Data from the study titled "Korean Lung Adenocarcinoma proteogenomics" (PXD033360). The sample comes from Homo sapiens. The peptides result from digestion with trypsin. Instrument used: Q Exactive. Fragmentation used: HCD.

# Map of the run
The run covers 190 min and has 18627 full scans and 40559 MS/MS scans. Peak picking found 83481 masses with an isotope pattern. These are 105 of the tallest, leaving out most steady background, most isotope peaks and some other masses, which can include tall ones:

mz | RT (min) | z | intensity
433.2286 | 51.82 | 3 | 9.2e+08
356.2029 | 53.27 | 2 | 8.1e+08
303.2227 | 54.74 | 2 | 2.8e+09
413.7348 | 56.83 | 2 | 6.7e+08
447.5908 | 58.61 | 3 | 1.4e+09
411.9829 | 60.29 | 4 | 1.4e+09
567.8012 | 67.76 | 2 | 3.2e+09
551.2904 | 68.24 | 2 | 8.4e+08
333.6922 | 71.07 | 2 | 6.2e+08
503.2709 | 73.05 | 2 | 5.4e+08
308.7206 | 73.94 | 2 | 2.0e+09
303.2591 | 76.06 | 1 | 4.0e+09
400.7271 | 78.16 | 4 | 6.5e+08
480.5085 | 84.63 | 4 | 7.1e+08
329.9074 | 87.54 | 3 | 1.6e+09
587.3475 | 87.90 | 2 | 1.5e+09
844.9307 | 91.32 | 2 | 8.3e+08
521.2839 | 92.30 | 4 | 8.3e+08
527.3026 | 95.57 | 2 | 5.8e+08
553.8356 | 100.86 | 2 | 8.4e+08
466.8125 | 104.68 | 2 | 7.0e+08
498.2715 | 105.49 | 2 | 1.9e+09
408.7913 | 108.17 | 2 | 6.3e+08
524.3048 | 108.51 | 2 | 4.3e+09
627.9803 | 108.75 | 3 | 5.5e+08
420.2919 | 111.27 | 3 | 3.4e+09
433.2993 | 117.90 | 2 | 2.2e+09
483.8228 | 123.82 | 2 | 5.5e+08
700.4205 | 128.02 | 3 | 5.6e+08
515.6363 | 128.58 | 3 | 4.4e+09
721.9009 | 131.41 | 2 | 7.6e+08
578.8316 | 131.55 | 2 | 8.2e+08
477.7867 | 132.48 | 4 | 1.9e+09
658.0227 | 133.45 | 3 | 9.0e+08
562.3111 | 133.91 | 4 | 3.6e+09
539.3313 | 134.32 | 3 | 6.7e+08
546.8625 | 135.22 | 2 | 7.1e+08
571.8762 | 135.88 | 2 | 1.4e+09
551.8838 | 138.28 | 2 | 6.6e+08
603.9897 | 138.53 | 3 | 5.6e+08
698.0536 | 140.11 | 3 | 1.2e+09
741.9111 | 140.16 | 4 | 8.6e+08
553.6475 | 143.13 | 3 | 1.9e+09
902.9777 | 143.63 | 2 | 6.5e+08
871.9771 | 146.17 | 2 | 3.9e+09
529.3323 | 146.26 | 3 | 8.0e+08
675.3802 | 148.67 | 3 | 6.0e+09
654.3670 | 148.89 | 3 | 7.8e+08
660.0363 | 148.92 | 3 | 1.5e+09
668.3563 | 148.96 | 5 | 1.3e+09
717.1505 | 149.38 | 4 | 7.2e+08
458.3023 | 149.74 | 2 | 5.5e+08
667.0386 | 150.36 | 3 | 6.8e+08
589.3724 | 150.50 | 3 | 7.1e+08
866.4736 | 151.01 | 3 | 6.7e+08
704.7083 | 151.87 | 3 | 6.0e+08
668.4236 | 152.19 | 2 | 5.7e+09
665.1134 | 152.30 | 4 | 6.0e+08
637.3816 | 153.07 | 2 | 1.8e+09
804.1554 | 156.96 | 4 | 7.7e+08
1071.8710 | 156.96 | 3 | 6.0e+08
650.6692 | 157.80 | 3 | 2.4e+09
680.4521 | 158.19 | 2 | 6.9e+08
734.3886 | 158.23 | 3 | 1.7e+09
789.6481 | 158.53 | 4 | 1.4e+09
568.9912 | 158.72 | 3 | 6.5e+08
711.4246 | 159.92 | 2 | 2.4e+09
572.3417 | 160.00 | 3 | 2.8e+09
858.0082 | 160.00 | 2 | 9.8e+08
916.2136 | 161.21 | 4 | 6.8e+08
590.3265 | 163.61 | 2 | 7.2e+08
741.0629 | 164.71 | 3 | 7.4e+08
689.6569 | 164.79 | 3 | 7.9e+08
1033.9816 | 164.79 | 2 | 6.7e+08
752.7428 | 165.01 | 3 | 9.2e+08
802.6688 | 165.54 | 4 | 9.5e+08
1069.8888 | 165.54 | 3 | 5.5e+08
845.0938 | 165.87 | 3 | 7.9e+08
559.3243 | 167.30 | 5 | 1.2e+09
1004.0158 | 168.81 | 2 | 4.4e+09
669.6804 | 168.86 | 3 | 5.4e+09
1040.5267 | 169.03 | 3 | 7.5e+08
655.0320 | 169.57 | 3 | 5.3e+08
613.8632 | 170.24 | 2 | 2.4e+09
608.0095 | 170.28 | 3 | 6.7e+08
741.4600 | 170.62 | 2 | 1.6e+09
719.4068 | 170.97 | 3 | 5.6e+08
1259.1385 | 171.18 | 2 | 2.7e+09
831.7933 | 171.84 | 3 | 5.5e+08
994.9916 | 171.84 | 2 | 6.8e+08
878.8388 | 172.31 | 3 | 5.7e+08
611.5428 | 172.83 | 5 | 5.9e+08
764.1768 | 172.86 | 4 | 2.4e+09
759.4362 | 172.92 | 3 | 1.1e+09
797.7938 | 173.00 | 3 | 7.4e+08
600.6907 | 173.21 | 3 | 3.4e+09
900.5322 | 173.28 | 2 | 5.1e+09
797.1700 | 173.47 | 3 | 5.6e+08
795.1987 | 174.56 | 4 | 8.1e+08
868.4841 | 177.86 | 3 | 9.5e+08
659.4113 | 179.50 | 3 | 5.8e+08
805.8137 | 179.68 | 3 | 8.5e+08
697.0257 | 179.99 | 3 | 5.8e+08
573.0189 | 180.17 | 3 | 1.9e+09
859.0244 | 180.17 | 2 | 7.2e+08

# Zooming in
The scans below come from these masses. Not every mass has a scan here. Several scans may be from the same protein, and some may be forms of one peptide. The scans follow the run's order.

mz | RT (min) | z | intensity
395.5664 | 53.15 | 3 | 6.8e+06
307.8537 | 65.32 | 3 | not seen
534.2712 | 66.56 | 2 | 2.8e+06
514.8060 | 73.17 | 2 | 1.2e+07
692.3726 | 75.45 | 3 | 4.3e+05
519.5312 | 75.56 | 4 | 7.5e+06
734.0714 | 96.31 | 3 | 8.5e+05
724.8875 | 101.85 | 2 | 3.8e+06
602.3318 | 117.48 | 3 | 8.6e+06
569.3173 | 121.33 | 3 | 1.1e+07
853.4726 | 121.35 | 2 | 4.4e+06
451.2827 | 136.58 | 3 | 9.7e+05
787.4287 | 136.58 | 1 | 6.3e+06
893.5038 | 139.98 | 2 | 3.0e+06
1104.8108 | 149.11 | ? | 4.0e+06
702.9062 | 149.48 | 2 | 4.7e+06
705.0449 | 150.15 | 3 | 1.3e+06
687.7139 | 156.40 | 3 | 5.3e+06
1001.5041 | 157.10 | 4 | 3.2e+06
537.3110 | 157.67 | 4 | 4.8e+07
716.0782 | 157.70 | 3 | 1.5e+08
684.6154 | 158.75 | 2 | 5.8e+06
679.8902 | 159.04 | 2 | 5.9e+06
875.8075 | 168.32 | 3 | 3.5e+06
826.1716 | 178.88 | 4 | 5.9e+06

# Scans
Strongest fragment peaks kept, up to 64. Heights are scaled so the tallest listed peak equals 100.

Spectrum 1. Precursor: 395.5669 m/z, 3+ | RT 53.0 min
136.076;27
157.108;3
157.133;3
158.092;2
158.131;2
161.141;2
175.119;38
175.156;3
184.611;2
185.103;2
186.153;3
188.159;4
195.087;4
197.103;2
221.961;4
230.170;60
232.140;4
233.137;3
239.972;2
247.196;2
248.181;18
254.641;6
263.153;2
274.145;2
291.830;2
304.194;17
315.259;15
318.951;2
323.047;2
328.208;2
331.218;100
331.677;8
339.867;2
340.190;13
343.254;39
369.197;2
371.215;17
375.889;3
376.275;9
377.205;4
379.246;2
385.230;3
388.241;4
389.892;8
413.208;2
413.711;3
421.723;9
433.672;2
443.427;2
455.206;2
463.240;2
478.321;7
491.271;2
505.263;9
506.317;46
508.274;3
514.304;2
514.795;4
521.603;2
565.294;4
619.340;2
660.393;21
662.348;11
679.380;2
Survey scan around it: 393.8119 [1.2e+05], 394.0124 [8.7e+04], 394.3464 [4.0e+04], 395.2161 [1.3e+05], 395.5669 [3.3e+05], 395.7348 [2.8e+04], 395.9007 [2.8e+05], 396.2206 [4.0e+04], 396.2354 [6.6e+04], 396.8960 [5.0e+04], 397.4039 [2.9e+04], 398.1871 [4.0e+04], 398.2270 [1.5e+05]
Call: (tmt)-IYPGHGRR [0.99]
Protein: Large ribosomal subunit protein eL24 (RPL24, P83731)
Fragment annotation: imm Y at 136.076; y1-H2O at 157.108; y1-NH3 at 158.092; y1 at 175.119; internal-GH at 195.087; intact tag at 230.170; y4-NH3++ at 254.641; y4++ at 263.153; a1 at 315.259; y2 at 331.218; y6-NH3++ at 331.677; y6++ at 340.190; b1 at 343.254; y3-NH3 at 371.215; y3 at 388.241; prec-NH3+++ at 389.892; y7-NH3++ at 413.208; y7++ at 421.723; internal-YPGH at 455.206; a2 at 478.321; internal-PGHGR at 505.263; b2 at 506.317; y4-NH3 at 508.274; y5-NH3 at 565.294; b4 at 660.393; y6-NH3 at 662.348; y6 at 679.380

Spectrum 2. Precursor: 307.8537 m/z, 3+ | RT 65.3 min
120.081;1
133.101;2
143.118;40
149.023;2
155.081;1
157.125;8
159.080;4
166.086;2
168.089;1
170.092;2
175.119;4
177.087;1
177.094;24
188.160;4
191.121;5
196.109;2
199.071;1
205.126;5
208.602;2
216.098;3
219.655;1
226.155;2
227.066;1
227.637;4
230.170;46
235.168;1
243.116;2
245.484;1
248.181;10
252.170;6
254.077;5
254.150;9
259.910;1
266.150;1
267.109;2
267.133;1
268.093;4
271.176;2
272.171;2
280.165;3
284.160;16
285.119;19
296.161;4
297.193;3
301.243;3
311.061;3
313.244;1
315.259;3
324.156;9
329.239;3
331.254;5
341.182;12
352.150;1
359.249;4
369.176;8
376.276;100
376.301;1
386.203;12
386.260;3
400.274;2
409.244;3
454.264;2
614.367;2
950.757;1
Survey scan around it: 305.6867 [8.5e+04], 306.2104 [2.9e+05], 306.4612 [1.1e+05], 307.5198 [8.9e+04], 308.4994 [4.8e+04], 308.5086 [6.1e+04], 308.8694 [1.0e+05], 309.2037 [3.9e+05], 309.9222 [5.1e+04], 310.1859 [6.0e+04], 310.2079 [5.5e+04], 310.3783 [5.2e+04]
Call: none found

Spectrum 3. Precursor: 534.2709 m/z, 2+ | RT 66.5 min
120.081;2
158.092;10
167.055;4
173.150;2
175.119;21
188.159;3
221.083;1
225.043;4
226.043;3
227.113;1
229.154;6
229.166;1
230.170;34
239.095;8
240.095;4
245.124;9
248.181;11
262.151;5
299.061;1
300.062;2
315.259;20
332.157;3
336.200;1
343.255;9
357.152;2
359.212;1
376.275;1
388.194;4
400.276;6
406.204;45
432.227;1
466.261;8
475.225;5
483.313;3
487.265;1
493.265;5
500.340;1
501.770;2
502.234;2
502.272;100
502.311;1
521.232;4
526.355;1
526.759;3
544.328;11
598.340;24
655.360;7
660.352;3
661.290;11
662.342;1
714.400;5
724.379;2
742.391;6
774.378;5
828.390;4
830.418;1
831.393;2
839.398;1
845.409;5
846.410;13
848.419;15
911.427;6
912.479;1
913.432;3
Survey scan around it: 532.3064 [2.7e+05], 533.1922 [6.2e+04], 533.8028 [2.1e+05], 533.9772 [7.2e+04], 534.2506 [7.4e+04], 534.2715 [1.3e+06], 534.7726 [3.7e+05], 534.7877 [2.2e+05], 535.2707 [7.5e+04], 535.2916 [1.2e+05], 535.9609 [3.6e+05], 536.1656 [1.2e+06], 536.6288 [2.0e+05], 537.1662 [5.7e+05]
Call: (tmt)-IGM(ox)DGSSR [0.99]
Protein: Prolow-density lipoprotein receptor-related protein 1 (LRP1, Q07954)
Fragment annotation: y1-NH3 at 158.092; y1 at 175.119; intact tag at 230.170; y2-NH3 at 245.124; y2 at 262.151; a1 at 315.259; y3-NH3 at 332.157; b1 at 343.255; y4-H2O at 388.194; b2 at 400.276; y4 at 406.204; b3-CH4SO at 483.313; prec-CH4SO++ at 502.272; y5 at 521.232; b4-CH4SO at 598.340; b5-CH4SO at 655.360; y7-CH4SO at 661.290; b4 at 662.342; b6-CH4SO at 742.391

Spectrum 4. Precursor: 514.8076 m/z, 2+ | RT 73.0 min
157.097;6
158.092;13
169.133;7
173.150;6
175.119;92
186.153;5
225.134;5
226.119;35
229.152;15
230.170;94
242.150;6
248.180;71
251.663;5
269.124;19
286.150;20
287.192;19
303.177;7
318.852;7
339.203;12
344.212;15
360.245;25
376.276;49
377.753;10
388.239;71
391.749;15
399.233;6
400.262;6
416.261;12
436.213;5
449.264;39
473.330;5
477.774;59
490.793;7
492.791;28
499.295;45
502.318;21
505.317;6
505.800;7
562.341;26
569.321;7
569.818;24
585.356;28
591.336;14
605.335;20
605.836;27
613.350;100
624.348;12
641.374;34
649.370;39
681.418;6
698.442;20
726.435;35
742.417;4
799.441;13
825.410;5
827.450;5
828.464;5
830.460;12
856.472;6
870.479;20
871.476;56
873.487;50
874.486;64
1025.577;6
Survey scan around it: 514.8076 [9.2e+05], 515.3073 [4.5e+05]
Call: (tmt)-GTPQIQR [0.98]
Protein: Rho GTPase-activating protein 25 (ARHGAP25, P42331)
Fragment annotation: y1-NH3 at 158.092; y1 at 175.119; intact tag at 230.170; y2-NH3 at 286.150; b1 at 287.192; y2 at 303.177; internal-PQI at 339.203; a2 at 360.245; b2 at 388.239; y3-NH3 at 399.233; y3 at 416.261; prec-H2O++ at 505.800; a4 at 585.356; b4 at 613.350; y5-NH3 at 624.348; y5 at 641.374; a5 at 698.442; b5 at 726.435; y6 at 742.417

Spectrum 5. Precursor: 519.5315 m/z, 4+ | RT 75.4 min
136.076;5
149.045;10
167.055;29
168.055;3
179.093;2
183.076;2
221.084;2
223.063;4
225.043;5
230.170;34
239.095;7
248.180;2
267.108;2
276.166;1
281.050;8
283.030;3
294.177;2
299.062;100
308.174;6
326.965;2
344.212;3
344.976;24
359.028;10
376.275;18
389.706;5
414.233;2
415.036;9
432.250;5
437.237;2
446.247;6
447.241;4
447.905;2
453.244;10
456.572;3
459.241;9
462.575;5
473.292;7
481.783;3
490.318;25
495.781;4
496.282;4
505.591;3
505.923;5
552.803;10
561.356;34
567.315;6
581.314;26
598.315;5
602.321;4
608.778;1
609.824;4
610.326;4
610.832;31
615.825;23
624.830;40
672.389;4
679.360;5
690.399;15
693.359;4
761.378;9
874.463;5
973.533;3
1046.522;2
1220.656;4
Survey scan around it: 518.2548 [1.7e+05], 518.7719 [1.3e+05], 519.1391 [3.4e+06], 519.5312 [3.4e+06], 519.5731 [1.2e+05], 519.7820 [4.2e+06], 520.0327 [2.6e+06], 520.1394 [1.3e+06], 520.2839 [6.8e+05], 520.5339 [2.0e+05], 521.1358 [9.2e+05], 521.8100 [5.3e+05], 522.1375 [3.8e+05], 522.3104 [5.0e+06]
Call: (tmt)-NDRYIVNGSHEANK(tmt) [0.99]
Protein: Eukaryotic translation initiation factor 5 (EIF5, P55010)
Fragment annotation: imm Y at 136.076; intact tag at 230.170; internal-HE at 267.108; b3++ at 308.174; b1 at 344.212; y1 at 376.275; b4++ at 389.706; y5++ at 414.233; b5++ at 446.247; b2 at 459.241; b10+++ at 462.575; y2-NH3 at 473.292; y2 at 490.318; b6++ at 495.781; b6++ 13C at 496.282; b11+++ at 505.591; b11+++ 13C at 505.923; b7++ at 552.803; y3 at 561.356; b8++ at 581.314; b3-NH3 at 598.315; b9-H2O++ at 615.825; b9++ at 624.830; y4-H2O at 672.389; y4 at 690.399; b10++ at 693.359; b4-NH3 at 761.378; b5-NH3 at 874.463; b6-NH3 at 973.533

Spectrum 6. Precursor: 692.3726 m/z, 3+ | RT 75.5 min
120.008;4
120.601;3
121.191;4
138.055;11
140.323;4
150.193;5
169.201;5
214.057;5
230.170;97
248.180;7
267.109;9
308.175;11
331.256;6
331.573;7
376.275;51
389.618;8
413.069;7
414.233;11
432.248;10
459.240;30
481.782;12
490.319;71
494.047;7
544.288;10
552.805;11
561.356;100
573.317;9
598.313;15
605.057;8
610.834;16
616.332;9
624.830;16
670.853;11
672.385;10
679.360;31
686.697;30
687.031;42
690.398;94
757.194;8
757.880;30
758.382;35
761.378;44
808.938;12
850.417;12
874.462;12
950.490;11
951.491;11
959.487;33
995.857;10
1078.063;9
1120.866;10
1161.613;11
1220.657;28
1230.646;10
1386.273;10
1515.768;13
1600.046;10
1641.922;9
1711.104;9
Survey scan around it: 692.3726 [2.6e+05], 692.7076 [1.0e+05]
Same neutral mass as scan 5, in a different charge state and at about the same time. Shared peaks include that scan's b3++, b7++, b9++, y1, y2, y3, y4 and y5++.
Call: (tmt)-NDRYIVNGSHEANK(tmt) [0.99]
Protein: Eukaryotic translation initiation factor 5 (EIF5, P55010)
Fragment annotation: intact tag at 230.170; internal-HE at 267.109; b3++ at 308.175; y1 at 376.275; y5++ at 414.233; b2 at 459.240; y2 at 490.319; b7-NH3++ at 544.288; b7++ at 552.805; y3 at 561.356; b3-NH3 at 598.313; b9++ at 624.830; y4-H2O at 672.385; prec-NH3+++ at 686.697; prec-NH3+++ 13C at 687.031; y4 at 690.398; b11++ at 757.880; b11++ 13C at 758.382; b4-NH3 at 761.378; y12++ at 808.938; b13++ at 850.417; b5-NH3 at 874.462; b8 at 1161.613; b9-H2O at 1230.646

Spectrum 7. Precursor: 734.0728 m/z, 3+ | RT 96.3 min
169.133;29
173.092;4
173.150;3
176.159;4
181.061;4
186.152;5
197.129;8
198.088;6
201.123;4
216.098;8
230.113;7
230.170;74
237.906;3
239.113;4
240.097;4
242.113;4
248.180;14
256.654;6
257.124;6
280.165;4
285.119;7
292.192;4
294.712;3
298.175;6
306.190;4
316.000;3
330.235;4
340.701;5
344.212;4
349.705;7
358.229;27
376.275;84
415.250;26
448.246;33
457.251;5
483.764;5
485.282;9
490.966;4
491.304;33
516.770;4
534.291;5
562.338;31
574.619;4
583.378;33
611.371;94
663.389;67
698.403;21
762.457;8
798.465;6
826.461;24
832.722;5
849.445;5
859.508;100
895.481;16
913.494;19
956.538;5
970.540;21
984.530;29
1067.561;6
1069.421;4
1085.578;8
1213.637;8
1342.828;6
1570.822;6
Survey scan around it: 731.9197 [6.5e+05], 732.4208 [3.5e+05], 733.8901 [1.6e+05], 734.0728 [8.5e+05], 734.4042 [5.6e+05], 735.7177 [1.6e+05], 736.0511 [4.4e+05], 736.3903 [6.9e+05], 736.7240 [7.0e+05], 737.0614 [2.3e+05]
Call: (tmt)-QGPVSQSATQQPVTADK(tmt) [0.99]
Protein: WW domain-containing adapter protein with coiled-coil (WAC, Q9BTA9)
Fragment annotation: internal-PV-CO at 169.133; internal-AT at 173.092; internal-PV at 197.129; internal-SQ-H2O at 198.088; internal-VT at 201.123; internal-SQ at 216.098; internal-TQ at 230.113; intact tag at 230.170; internal-QQ at 257.124; internal-PVT-H2O at 280.165; internal-PVT at 298.175; a1 at 330.235; b1 at 358.229; y1 at 376.275; b2 at 415.250; y7-H2O++ at 485.282; y2 at 491.304; y3 at 562.338; a4 at 583.378; b4 at 611.371; y4 at 663.389; b5 at 698.403; y5 at 762.457; a6 at 798.465; b6 at 826.461; y6 at 859.508; b7-H2O at 895.481; b7 at 913.494; a8 at 956.538; y7-NH3 at 970.540; b8 at 984.530; b9-H2O at 1067.561; b9 at 1085.578; b10 at 1213.637

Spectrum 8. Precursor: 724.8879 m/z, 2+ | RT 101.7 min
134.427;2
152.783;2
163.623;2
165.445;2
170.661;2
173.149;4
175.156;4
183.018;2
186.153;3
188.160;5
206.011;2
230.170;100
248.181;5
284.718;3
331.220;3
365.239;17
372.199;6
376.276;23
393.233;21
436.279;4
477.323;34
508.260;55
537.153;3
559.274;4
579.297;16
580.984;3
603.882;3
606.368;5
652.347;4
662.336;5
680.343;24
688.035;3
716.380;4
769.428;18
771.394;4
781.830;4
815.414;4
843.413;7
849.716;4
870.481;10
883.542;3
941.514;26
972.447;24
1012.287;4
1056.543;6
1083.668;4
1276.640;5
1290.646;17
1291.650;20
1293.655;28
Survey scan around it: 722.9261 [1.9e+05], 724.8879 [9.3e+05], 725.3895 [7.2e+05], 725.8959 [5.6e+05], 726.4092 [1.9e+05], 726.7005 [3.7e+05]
Call: (tmt)-YDATYETK(tmt) [0.99]
Protein: Cofilin-1 (CFL1, P23528) (or a close relative)
Fragment annotation: intact tag at 230.170; a1 at 365.239; y1 at 376.276; b1 at 393.233; y2 at 477.323; b2 at 508.260; b3 at 579.297; y3 at 606.368; a4 at 652.347; b4-H2O at 662.336; b4 at 680.343; prec-NH3++ at 716.380; y4 at 769.428; a5 at 815.414; b5 at 843.413; y5 at 870.481; y6 at 941.514; b6 at 972.447; y7 at 1056.543

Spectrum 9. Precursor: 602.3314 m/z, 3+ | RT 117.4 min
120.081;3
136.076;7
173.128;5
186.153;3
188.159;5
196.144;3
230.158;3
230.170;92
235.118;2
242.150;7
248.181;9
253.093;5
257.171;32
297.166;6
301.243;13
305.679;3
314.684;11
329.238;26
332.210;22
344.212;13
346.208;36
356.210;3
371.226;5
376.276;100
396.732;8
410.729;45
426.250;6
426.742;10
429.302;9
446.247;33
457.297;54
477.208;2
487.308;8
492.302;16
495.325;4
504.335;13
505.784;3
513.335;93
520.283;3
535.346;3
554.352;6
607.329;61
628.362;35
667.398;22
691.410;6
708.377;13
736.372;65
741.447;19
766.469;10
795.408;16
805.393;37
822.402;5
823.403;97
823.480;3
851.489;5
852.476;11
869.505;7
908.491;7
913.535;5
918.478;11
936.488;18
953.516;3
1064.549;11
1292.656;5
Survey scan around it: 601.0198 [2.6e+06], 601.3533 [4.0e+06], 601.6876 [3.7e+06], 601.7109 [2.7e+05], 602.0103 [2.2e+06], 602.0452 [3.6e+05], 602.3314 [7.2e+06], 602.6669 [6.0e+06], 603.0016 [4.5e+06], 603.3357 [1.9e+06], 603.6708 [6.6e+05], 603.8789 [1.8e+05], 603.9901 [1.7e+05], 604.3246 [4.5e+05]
Call: (tmt)-VYDESIQLDHK(tmt) [0.99]
Protein: Prolow-density lipoprotein receptor-related protein 1 (LRP1, Q07954)
Fragment annotation: imm Y at 136.076; intact tag at 230.170; internal-IQ at 242.150; internal-DH at 253.093; y2++ at 257.171; a1 at 301.243; y3-H2O++ at 305.679; y3++ at 314.684; b1 at 329.238; y4++ at 371.226; y1 at 376.276; y5-H2O++ at 426.250; y5-NH3++ at 426.742; b2 at 492.302; y2-H2O at 495.325; y2 at 513.335; b3 at 607.329; y3 at 628.362; a4 at 708.377; b4 at 736.372; y4 at 741.447; a5 at 795.408; b5-H2O at 805.393; b5 at 823.403; y5-H2O at 851.489; y5-NH3 at 852.476; y5 at 869.505; a6 at 908.491; b6-H2O at 918.478; b6 at 936.488; b7 at 1064.549; b9 at 1292.656

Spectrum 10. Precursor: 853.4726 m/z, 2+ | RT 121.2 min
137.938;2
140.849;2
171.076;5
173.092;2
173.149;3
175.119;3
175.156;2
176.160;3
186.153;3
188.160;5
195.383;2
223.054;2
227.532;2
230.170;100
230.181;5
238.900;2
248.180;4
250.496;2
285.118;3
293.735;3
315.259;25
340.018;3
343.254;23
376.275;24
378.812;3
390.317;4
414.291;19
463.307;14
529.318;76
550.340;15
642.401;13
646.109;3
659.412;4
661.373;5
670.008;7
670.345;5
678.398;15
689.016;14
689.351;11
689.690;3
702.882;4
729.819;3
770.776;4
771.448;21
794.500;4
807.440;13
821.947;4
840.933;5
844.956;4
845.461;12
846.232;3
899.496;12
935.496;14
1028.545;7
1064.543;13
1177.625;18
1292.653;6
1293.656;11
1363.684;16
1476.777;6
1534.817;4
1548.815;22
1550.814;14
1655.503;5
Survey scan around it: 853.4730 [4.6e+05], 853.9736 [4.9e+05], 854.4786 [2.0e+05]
Call: (tmt)-LADLEQEQSSK(tmt) [0.99]
Protein: Specifically androgen-regulated gene protein (SARG, Q9BW04)
Fragment annotation: intact tag at 230.170; a1 at 315.259; b1 at 343.254; y1 at 376.275; b2 at 414.291; y2 at 463.307; b3 at 529.318; y3 at 550.340; b4 at 642.401; y4-NH3 at 661.373; y4 at 678.398; b5 at 771.448; y5 at 807.440; prec-NH3++ at 844.956; b6 at 899.496; y6 at 935.496; b7 at 1028.545; y7 at 1064.543; y8 at 1177.625; y9 at 1292.653; y10 at 1363.684

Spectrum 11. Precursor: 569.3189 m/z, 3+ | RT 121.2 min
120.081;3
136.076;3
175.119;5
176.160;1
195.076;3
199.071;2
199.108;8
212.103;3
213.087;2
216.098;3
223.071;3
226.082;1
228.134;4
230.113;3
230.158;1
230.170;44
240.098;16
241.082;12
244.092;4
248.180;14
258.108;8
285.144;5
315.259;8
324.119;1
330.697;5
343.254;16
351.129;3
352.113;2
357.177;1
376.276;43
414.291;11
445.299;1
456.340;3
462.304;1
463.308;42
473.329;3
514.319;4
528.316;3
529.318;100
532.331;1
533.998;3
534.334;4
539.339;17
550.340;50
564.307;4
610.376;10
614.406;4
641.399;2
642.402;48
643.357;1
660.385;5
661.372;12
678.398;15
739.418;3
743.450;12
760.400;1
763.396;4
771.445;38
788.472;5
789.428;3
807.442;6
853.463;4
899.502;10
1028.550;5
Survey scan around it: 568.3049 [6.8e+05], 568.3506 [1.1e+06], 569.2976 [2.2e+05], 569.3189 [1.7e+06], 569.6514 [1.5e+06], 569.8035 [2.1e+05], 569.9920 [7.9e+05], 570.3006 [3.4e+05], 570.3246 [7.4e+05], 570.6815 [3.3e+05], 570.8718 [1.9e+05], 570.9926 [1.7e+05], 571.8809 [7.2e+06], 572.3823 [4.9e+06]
The same neutral mass as scan 10, at another charge and at about the same time. Recurring here: that scan's b5, b6, b7, y1, y2, y3, y4 and y5.
Call: (tmt)-LADLEQEQSSK(tmt) [0.99]
Protein: Specifically androgen-regulated gene protein (SARG, Q9BW04)
Fragment annotation: internal-QS at 216.098; internal-EQ-CO at 230.113; intact tag at 230.170; internal-EQ-H2O at 240.098; internal-EQ at 258.108; a1 at 315.259; y4-H2O++ at 330.697; b1 at 343.254; y1 at 376.276; b2 at 414.291; y2-H2O at 445.299; y2 at 463.308; b3 at 529.318; y3-H2O at 532.331; y3 at 550.340; a4 at 614.406; b4 at 642.402; y4-H2O at 660.385; y4-NH3 at 661.372; y4 at 678.398; a5 at 743.450; b5 at 771.445; y5-H2O at 789.428; y5 at 807.442; b6 at 899.502; b7 at 1028.550

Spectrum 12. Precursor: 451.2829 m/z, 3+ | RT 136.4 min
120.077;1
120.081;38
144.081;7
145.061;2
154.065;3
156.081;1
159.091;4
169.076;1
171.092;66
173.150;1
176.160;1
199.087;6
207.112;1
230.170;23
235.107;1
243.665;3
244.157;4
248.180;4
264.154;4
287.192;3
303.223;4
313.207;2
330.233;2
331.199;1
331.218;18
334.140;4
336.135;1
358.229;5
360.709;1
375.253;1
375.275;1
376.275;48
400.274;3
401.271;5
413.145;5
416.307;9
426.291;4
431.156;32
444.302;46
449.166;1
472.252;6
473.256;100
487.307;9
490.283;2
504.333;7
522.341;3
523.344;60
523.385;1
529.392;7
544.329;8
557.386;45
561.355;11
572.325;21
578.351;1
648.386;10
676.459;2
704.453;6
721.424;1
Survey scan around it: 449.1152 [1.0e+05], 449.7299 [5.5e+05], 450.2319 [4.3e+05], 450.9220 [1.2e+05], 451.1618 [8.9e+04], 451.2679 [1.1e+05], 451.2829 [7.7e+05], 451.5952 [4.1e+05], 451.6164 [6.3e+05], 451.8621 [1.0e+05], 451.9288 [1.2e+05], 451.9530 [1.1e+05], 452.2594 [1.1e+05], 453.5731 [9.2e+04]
Call: (tmt)-TLLFSGQK(tmt) [0.99]
Protein: Prolow-density lipoprotein receptor-related protein 1 (LRP1, Q07954)
Fragment annotation: imm F at 120.081; internal-SG at 145.061; internal-FS-CO at 207.112; intact tag at 230.170; internal-FS at 235.107; y2-NH3++ at 244.157; a1 at 303.223; b1 at 331.218; y1 at 376.275; a2 at 416.307; b2-H2O at 426.291; b2 at 444.302; y2-NH3 at 487.307; y2 at 504.333; a3 at 529.392; y3-NH3 at 544.329; b3 at 557.386; y3 at 561.355; y4 at 648.386; a4 at 676.459; b4 at 704.453

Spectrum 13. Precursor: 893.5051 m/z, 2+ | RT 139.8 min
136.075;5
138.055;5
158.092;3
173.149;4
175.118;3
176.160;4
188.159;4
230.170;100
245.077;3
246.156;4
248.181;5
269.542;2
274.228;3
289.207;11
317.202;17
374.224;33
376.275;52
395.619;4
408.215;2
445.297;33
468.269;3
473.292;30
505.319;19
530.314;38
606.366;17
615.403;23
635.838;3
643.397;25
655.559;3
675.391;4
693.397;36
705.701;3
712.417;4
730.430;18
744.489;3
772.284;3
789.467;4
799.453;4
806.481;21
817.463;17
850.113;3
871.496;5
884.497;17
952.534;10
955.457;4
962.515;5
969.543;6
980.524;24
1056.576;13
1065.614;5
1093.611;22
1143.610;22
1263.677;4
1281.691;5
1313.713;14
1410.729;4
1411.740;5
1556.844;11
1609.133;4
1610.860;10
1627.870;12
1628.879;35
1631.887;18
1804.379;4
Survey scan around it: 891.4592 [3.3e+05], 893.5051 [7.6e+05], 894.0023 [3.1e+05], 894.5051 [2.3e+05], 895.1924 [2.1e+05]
Call: (tmt)-SGVGLSSYLSTEK(tmt) [0.99]
Protein: Specifically androgen-regulated gene protein (SARG, Q9BW04)
Fragment annotation: imm Y at 136.075; intact tag at 230.170; a1 at 289.207; b1 at 317.202; b2 at 374.224; y1 at 376.275; a3 at 445.297; b3 at 473.292; y2 at 505.319; b4 at 530.314; y3 at 606.366; a5 at 615.403; b5 at 643.397; y4-H2O at 675.391; y4 at 693.397; b6-H2O at 712.417; b6 at 730.430; a7 at 789.467; b7-H2O at 799.453; y5 at 806.481; b7 at 817.463; prec-H2O++ at 884.497; a8 at 952.534; b8-H2O at 962.515; y6 at 969.543; b8 at 980.524; y7 at 1056.576; a9 at 1065.614; b9 at 1093.611; y8 at 1143.610; b11-H2O at 1263.677; b11 at 1281.691; y10 at 1313.713; b12 at 1410.729; b12 13C at 1411.740

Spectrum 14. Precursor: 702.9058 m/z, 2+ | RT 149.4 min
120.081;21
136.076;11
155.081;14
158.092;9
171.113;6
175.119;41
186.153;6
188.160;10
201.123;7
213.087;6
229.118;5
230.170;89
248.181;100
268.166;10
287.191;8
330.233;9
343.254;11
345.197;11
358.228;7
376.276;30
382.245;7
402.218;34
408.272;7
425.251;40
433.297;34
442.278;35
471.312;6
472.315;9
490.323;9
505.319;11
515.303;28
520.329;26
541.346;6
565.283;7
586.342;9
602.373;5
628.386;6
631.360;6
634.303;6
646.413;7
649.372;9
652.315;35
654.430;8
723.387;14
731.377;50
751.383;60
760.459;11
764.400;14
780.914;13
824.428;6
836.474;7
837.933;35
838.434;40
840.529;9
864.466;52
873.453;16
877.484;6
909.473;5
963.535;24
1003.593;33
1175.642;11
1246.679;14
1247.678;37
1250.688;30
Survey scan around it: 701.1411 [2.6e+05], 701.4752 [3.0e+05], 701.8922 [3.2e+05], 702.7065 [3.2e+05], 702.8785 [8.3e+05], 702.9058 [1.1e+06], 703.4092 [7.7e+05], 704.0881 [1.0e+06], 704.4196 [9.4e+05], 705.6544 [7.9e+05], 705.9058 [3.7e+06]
Call: (tmt)-GDYSVLVPGLR [0.99]
Protein: Prolow-density lipoprotein receptor-related protein 1 (LRP1, Q07954)
Fragment annotation: imm Y at 136.076; y1-NH3 at 158.092; y1 at 175.119; intact tag at 230.170; internal-PGL at 268.166; b1 at 287.191; b2 at 402.218; y4-NH3 at 425.251; y4 at 442.278; y5 at 541.346; b3 at 565.283; b4-H2O at 634.303; b4 at 652.315; y6 at 654.430; a5 at 723.387; b5 at 751.383; a6 at 836.474; y8 at 840.529; b6 at 864.466; b7 at 963.535; y9 at 1003.593

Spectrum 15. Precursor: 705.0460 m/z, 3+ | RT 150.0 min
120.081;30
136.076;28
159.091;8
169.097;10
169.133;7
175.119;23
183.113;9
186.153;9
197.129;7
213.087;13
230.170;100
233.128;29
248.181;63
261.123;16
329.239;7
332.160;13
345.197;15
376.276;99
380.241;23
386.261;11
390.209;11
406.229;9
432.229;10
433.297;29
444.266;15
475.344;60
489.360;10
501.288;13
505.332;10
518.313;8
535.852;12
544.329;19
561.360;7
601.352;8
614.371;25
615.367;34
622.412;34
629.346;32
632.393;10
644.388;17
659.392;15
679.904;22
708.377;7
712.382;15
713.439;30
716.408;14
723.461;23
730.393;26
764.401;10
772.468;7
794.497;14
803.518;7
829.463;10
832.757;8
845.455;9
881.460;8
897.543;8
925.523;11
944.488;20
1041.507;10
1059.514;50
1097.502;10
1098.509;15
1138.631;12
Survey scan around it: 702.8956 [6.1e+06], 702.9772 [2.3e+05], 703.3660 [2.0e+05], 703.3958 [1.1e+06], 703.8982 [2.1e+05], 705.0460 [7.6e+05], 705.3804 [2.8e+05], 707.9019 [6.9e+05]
Call: (tmt)-DVGQTVDDPYATFVK(tmt) [0.99]
Protein: Cofilin-1 (CFL1, P23528)
Fragment annotation: imm F at 120.081; imm Y at 136.076; intact tag at 230.170; internal-PYA at 332.160; b1 at 345.197; y1 at 376.276; b2 at 444.266; y2 at 475.344; b3 at 501.288; a4 at 601.352; y3 at 622.412; b4 at 629.346; b5-H2O at 712.382; y4 at 723.461; b5 at 730.393; y5 at 794.497; b6 at 829.463; b7 at 944.488; b8-H2O at 1041.507; b8 at 1059.514

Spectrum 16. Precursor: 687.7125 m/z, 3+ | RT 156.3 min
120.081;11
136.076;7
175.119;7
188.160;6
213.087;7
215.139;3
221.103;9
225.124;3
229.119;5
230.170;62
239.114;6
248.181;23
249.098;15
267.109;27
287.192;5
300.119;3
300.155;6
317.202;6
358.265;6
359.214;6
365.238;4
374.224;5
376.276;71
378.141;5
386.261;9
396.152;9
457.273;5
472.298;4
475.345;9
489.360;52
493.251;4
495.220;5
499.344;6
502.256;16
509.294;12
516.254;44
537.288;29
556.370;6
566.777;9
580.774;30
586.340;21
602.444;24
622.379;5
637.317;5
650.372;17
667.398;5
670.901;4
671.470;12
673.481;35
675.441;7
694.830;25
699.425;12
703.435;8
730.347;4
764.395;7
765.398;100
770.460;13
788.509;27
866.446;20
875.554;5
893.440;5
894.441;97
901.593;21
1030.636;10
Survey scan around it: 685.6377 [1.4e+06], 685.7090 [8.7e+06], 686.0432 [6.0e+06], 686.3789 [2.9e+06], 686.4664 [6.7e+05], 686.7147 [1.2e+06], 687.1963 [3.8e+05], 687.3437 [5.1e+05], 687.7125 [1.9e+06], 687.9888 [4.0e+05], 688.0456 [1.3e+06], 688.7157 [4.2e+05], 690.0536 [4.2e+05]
Call: (tmt)-SGYIDEHELDALLK(tmt) [0.99]
Protein: Calretinin (CALB2, P22676)
Fragment annotation: imm Y at 136.076; internal-ID at 229.119; intact tag at 230.170; internal-EH-CO at 239.114; internal-EH-H2O at 249.098; internal-EH at 267.109; internal-LDA at 300.155; b1 at 317.202; y1-H2O at 358.265; b2 at 374.224; y1 at 376.276; internal-EHE-H2O at 378.141; internal-EHE at 396.152; y2 at 489.360; internal-IDEH at 495.220; a3 at 509.294; b7++ at 516.254; b3 at 537.288; b8++ at 580.774; y3 at 602.444; a4 at 622.379; b9++ at 637.317; b4 at 650.372; y4 at 673.481; b10++ at 694.830; b11++ at 730.347; b5 at 765.398; y5 at 788.509; a6 at 866.446; b6 at 894.441; y6 at 901.593; y7 at 1030.636

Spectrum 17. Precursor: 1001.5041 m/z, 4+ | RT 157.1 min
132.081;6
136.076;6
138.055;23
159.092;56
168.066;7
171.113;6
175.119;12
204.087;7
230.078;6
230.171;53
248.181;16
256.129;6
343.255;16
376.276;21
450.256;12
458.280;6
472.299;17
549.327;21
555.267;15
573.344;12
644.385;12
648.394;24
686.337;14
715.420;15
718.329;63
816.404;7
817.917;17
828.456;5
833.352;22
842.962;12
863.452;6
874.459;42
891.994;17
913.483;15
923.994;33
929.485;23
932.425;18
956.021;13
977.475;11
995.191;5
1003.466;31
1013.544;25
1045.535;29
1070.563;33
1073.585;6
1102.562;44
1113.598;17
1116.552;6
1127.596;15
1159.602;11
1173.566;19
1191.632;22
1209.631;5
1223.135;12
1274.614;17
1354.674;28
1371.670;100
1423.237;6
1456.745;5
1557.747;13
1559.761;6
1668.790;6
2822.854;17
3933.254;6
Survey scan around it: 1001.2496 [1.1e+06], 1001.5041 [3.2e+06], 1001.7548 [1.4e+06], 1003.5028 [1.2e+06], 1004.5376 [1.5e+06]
Call: (tmt)-IETAAM(ox)DGTLRETLVQDNIQWPTGLAVDYHNER isolated at M+1 [0.99]
Protein: Prolow-density lipoprotein receptor-related protein 1 (LRP1, Q07954)
Fragment annotation: imm Y at 136.076; imm W at 159.092; internal-GL at 171.113; y1 at 175.119; internal-DN at 230.078; intact tag at 230.171; internal-PTG at 256.129; b1 at 343.255; b2 at 472.299; y4 at 555.267; b3 at 573.344; b4 at 644.385; y12++ at 686.337; b5 at 715.420; y5 at 718.329; b13++ at 817.917; y6 at 833.352; b14++ at 874.459; b7-CH4SO at 913.483; b15++ at 923.994; y7 at 932.425; b7 at 977.475; y8 at 1003.466; b17++ at 1045.535; b18++ at 1102.562; y9 at 1116.552; y10 at 1173.566; b20++ at 1223.135; y11 at 1274.614; y12 at 1371.670; y13 at 1557.747; y14-NH3 at 1668.790

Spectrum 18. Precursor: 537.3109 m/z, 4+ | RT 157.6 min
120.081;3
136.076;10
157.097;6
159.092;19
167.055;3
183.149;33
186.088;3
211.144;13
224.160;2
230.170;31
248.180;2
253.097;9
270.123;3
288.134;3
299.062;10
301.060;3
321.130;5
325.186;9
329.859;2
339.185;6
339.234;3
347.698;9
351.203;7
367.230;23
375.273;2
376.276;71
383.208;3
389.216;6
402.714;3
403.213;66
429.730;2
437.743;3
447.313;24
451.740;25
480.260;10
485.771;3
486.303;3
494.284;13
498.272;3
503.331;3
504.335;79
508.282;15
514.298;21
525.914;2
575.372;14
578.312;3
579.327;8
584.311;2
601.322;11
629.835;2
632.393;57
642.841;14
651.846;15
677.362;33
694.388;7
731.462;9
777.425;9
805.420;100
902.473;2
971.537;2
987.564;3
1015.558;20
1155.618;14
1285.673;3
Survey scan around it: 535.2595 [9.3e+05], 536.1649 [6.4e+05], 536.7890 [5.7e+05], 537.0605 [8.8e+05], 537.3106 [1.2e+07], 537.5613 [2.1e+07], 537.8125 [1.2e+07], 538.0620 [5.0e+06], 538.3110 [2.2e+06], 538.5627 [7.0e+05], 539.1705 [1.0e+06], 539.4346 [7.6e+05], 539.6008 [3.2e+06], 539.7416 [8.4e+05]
Call: (tmt)-HFYQPIWTLVGAGAK(tmt) [0.99]
Protein: Sulfide:quinone oxidoreductase, mitochondrial (SQOR, Q9Y6N5)
Fragment annotation: imm F at 120.081; imm Y at 136.076; internal-VG at 157.097; imm W at 159.092; internal-PI-CO at 183.149; internal-GAG at 186.088; internal-PI at 211.144; y2++ at 224.160; intact tag at 230.170; internal-WT-H2O at 270.123; internal-WT at 288.134; b3++ at 339.185; a1 at 339.234; b1 at 367.230; y1 at 376.276; b4++ at 403.213; y2 at 447.313; b5++ at 451.740; a2 at 486.303; internal-PIWT at 498.272; y3 at 504.335; b6++ at 508.282; b2 at 514.298; y4 at 575.372; b7++ at 601.322; y5 at 632.393; b8-H2O++ at 642.841; b8++ at 651.846; b3 at 677.362; y6 at 731.462; b11-H2O++ at 777.425; b4 at 805.420; b5 at 902.473; a6 at 987.564; b6 at 1015.558

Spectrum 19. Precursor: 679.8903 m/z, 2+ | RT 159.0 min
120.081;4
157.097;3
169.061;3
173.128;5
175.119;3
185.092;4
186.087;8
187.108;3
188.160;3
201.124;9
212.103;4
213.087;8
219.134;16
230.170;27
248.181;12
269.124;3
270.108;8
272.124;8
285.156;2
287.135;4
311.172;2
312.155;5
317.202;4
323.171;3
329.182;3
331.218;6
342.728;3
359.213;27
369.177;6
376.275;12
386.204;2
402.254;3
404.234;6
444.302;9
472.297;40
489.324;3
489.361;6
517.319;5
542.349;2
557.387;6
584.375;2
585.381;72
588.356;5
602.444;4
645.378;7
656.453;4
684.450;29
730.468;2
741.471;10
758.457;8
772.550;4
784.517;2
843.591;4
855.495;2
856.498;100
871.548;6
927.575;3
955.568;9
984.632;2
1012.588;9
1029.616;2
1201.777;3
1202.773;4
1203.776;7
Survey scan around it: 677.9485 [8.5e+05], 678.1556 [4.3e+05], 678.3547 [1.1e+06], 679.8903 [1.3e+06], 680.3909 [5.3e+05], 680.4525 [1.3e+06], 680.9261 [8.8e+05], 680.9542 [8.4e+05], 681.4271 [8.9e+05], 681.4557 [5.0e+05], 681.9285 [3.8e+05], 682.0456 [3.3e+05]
Call: (tmt)-EILVGDVGQTV [0.99]
Protein: Cofilin-1 (CFL1, P23528)
Fragment annotation: internal-VG at 157.097; internal-GQ at 186.087; y2-H2O at 201.124; y2 at 219.134; intact tag at 230.170; internal-GQT-H2O at 269.124; internal-VGD at 272.124; internal-VGQ at 285.156; internal-GQT at 287.135; y3-H2O at 329.182; a1 at 331.218; b1 at 359.213; y4-H2O at 386.204; a2 at 444.302; b2 at 472.297; a3 at 557.387; b3 at 585.381; a4 at 656.453; b4 at 684.450; b5 at 741.471; b6 at 856.498; a7 at 927.575; b7 at 955.568; b8 at 1012.588

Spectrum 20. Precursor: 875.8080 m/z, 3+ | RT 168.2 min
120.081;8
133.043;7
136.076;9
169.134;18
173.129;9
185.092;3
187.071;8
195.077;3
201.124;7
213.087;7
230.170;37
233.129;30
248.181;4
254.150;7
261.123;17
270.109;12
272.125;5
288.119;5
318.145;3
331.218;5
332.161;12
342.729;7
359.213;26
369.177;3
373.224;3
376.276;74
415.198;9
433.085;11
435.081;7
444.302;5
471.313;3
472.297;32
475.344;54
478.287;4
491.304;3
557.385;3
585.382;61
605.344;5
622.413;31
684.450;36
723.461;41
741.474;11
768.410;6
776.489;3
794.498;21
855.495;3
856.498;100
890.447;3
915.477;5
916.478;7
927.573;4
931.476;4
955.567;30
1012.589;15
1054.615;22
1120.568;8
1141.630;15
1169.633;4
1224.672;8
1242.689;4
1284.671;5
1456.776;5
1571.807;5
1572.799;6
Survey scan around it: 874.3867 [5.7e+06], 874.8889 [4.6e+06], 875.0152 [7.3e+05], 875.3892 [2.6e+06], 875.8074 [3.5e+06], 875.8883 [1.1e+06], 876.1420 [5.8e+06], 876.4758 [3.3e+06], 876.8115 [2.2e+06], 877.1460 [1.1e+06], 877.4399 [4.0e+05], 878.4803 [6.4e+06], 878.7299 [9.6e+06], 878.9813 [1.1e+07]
Compared with scan 15, this peptide measures about 512.29 Da heavier. The peaks in common include scan 15's y1, y2, y3, y4 and y5. Moved by the same mass: that scan's b4 to 1141.630 (b9 here), b5 to 1242.689 (b10 here), b7 to 1456.776 (b12 here), b8 to 1571.807 (b13 here).
Call: (tmt)-EILVGDVGQ(deam)TVDDPYATFVK(tmt) [0.99]
Protein: Cofilin-1 (CFL1, P23528)
Fragment annotation: imm F at 120.081; imm Y at 136.076; internal-TV-CO at 173.129; internal-DP-CO at 185.092; internal-GQ(deam) at 187.071; internal-TV at 201.124; internal-DP at 213.087; intact tag at 230.170; internal-PY-CO at 233.129; internal-PY at 261.123; internal-GQ(deam)T-H2O at 270.109; internal-VGD at 272.125; internal-GQ(deam)T at 288.119; a1 at 331.218; internal-PYA at 332.161; b1 at 359.213; y1 at 376.276; a2 at 444.302; b2 at 472.297; y2 at 475.344; a3 at 557.385; b3 at 585.382; y3 at 622.413; b4 at 684.450; y4 at 723.461; b5 at 741.474; y5-H2O at 776.489; y5 at 794.498; b6 at 856.498; a7 at 927.573; b7 at 955.567; b8 at 1012.589; y7 at 1054.615; b9 at 1141.630; y8 at 1169.633; b10-H2O at 1224.672; b10 at 1242.689; y9 at 1284.671; b12 at 1456.776; b13 at 1571.807; b13 13C at 1572.799

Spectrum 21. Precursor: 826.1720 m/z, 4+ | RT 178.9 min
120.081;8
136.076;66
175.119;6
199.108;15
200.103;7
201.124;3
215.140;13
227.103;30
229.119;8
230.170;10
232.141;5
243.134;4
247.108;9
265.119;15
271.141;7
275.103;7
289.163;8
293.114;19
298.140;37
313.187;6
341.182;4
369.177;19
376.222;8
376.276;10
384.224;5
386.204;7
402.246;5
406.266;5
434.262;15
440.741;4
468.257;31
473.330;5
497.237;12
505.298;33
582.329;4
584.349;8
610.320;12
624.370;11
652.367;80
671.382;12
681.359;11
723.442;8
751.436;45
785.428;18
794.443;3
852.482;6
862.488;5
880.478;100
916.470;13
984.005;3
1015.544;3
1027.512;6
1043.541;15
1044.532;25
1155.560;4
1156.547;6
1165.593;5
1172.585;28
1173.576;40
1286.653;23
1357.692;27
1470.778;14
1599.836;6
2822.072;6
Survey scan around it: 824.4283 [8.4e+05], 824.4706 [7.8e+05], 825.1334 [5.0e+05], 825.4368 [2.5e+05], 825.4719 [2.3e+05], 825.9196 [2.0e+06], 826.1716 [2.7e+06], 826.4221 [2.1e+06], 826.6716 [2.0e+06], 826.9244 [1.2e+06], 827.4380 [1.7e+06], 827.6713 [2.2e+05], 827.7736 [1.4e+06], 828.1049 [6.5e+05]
Call: (tmt)-GFAFVEYEVPEAAQLALEQM(ox)NSVMLGGR [0.60]; alternatively (tmt)-GFAFVEYEVPEAAQLALEQMNSVM(ox)LGGR [0.25]
The fragments leave the site open.
Protein: Poly(U)-binding-splicing factor PUF60 (PUF60, Q9UHX1)
Fragment annotation (top candidate): imm F at 120.081; imm Y at 136.076; y1 at 175.119; internal-PE-CO at 199.108; internal-AQ at 200.103; internal-VE-CO at 201.124; internal-LE-CO at 215.140; internal-PE at 227.103; internal-VE at 229.119; intact tag at 230.170; y2 at 232.141; internal-LE at 243.134; internal-EY-CO at 265.119; internal-AAQ at 271.141; internal-EY-H2O at 275.103; y3 at 289.163; internal-EY at 293.114; internal-PEA at 298.140; internal-AQL at 313.187; internal-PEAA at 369.177; internal-AAQL at 384.224; y4 at 402.246; a2 at 406.266; b2 at 434.262; internal-PEAAQ at 497.237; b3 at 505.298; internal-PEAAQL at 610.320; a4 at 624.370; b4 at 652.367; a5 at 723.442; b5 at 751.436; a6 at 852.482; b6 at 880.478; y9-CH4SO at 916.470; a7 at 1015.544; b7 at 1043.541; y10-CH4SO at 1044.532; b8 at 1172.585; y11-CH4SO at 1173.576; y12-CH4SO at 1286.653; y13-CH4SO at 1357.692; y14-CH4SO at 1470.778

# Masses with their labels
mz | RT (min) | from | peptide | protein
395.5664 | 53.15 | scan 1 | (tmt)-IYPGHGRR | RPL24
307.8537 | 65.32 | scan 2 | unknown | -
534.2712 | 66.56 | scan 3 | (tmt)-IGM(ox)DGSSR | LRP1
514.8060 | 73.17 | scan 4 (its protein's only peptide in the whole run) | (tmt)-GTPQIQR | ARHGAP25 (rests on one peptide)
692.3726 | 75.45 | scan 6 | (tmt)-NDRYIVNGSHEANK(tmt) | EIF5
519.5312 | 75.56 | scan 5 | (tmt)-NDRYIVNGSHEANK(tmt) | EIF5
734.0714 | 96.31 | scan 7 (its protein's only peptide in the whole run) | (tmt)-QGPVSQSATQQPVTADK(tmt) | WAC (rests on one peptide)
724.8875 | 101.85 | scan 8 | (tmt)-YDATYETK(tmt) | CFL1 (or a close relative)
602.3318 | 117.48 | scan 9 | (tmt)-VYDESIQLDHK(tmt) | LRP1
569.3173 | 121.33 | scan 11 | (tmt)-LADLEQEQSSK(tmt) | SARG
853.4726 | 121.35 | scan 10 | (tmt)-LADLEQEQSSK(tmt) | SARG
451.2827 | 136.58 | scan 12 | (tmt)-TLLFSGQK(tmt) | LRP1
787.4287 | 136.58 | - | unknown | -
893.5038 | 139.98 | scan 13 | (tmt)-SGVGLSSYLSTEK(tmt) | SARG
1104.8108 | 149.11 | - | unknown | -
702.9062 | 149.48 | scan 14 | (tmt)-GDYSVLVPGLR | LRP1
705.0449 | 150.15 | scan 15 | (tmt)-DVGQTVDDPYATFVK(tmt) | CFL1
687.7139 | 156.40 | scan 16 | (tmt)-SGYIDEHELDALLK(tmt) | CALB2
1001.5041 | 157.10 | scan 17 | (tmt)-IETAAM(ox)DGTLRETLVQDNIQWPTGLAVDYHNER isolated at M+1 | LRP1
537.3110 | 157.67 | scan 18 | (tmt)-HFYQPIWTLVGAGAK(tmt) | SQOR
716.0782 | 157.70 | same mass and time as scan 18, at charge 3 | (tmt)-HFYQPIWTLVGAGAK(tmt) | SQOR
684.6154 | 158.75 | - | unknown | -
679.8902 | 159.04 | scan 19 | (tmt)-EILVGDVGQTV | CFL1
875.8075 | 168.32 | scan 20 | (tmt)-EILVGDVGQ(deam)TVDDPYATFVK(tmt) | CFL1
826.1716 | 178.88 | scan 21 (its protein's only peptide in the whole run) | (tmt)-GFAFVEYEVPEAAQLALEQM(ox)NSVMLGGR (site uncertain) | PUF60 (rests on one peptide)

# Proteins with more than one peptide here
- Scans 3, 9, 12, 14 and 17: 5 peptides of Prolow-density lipoprotein receptor-related protein 1 (LRP1, Q07954). These scans cover residues 1287-1297, 1735-1742, 1835-1845, 3173-3180 and 4026-4058 of its 4544 residues.
- Scans 8, 15, 19 and 20: 4 peptides of Cofilin-1 (CFL1, P23528). These scans cover residues 54-73 and 85-92 of its 166 residues. 1 of the peptides could also come from a close relative.
- Scans 10, 11 and 13: 2 peptides of Specifically androgen-regulated gene protein (SARG, Q9BW04). These scans cover residues 487-499 and 547-557 of its 601 residues.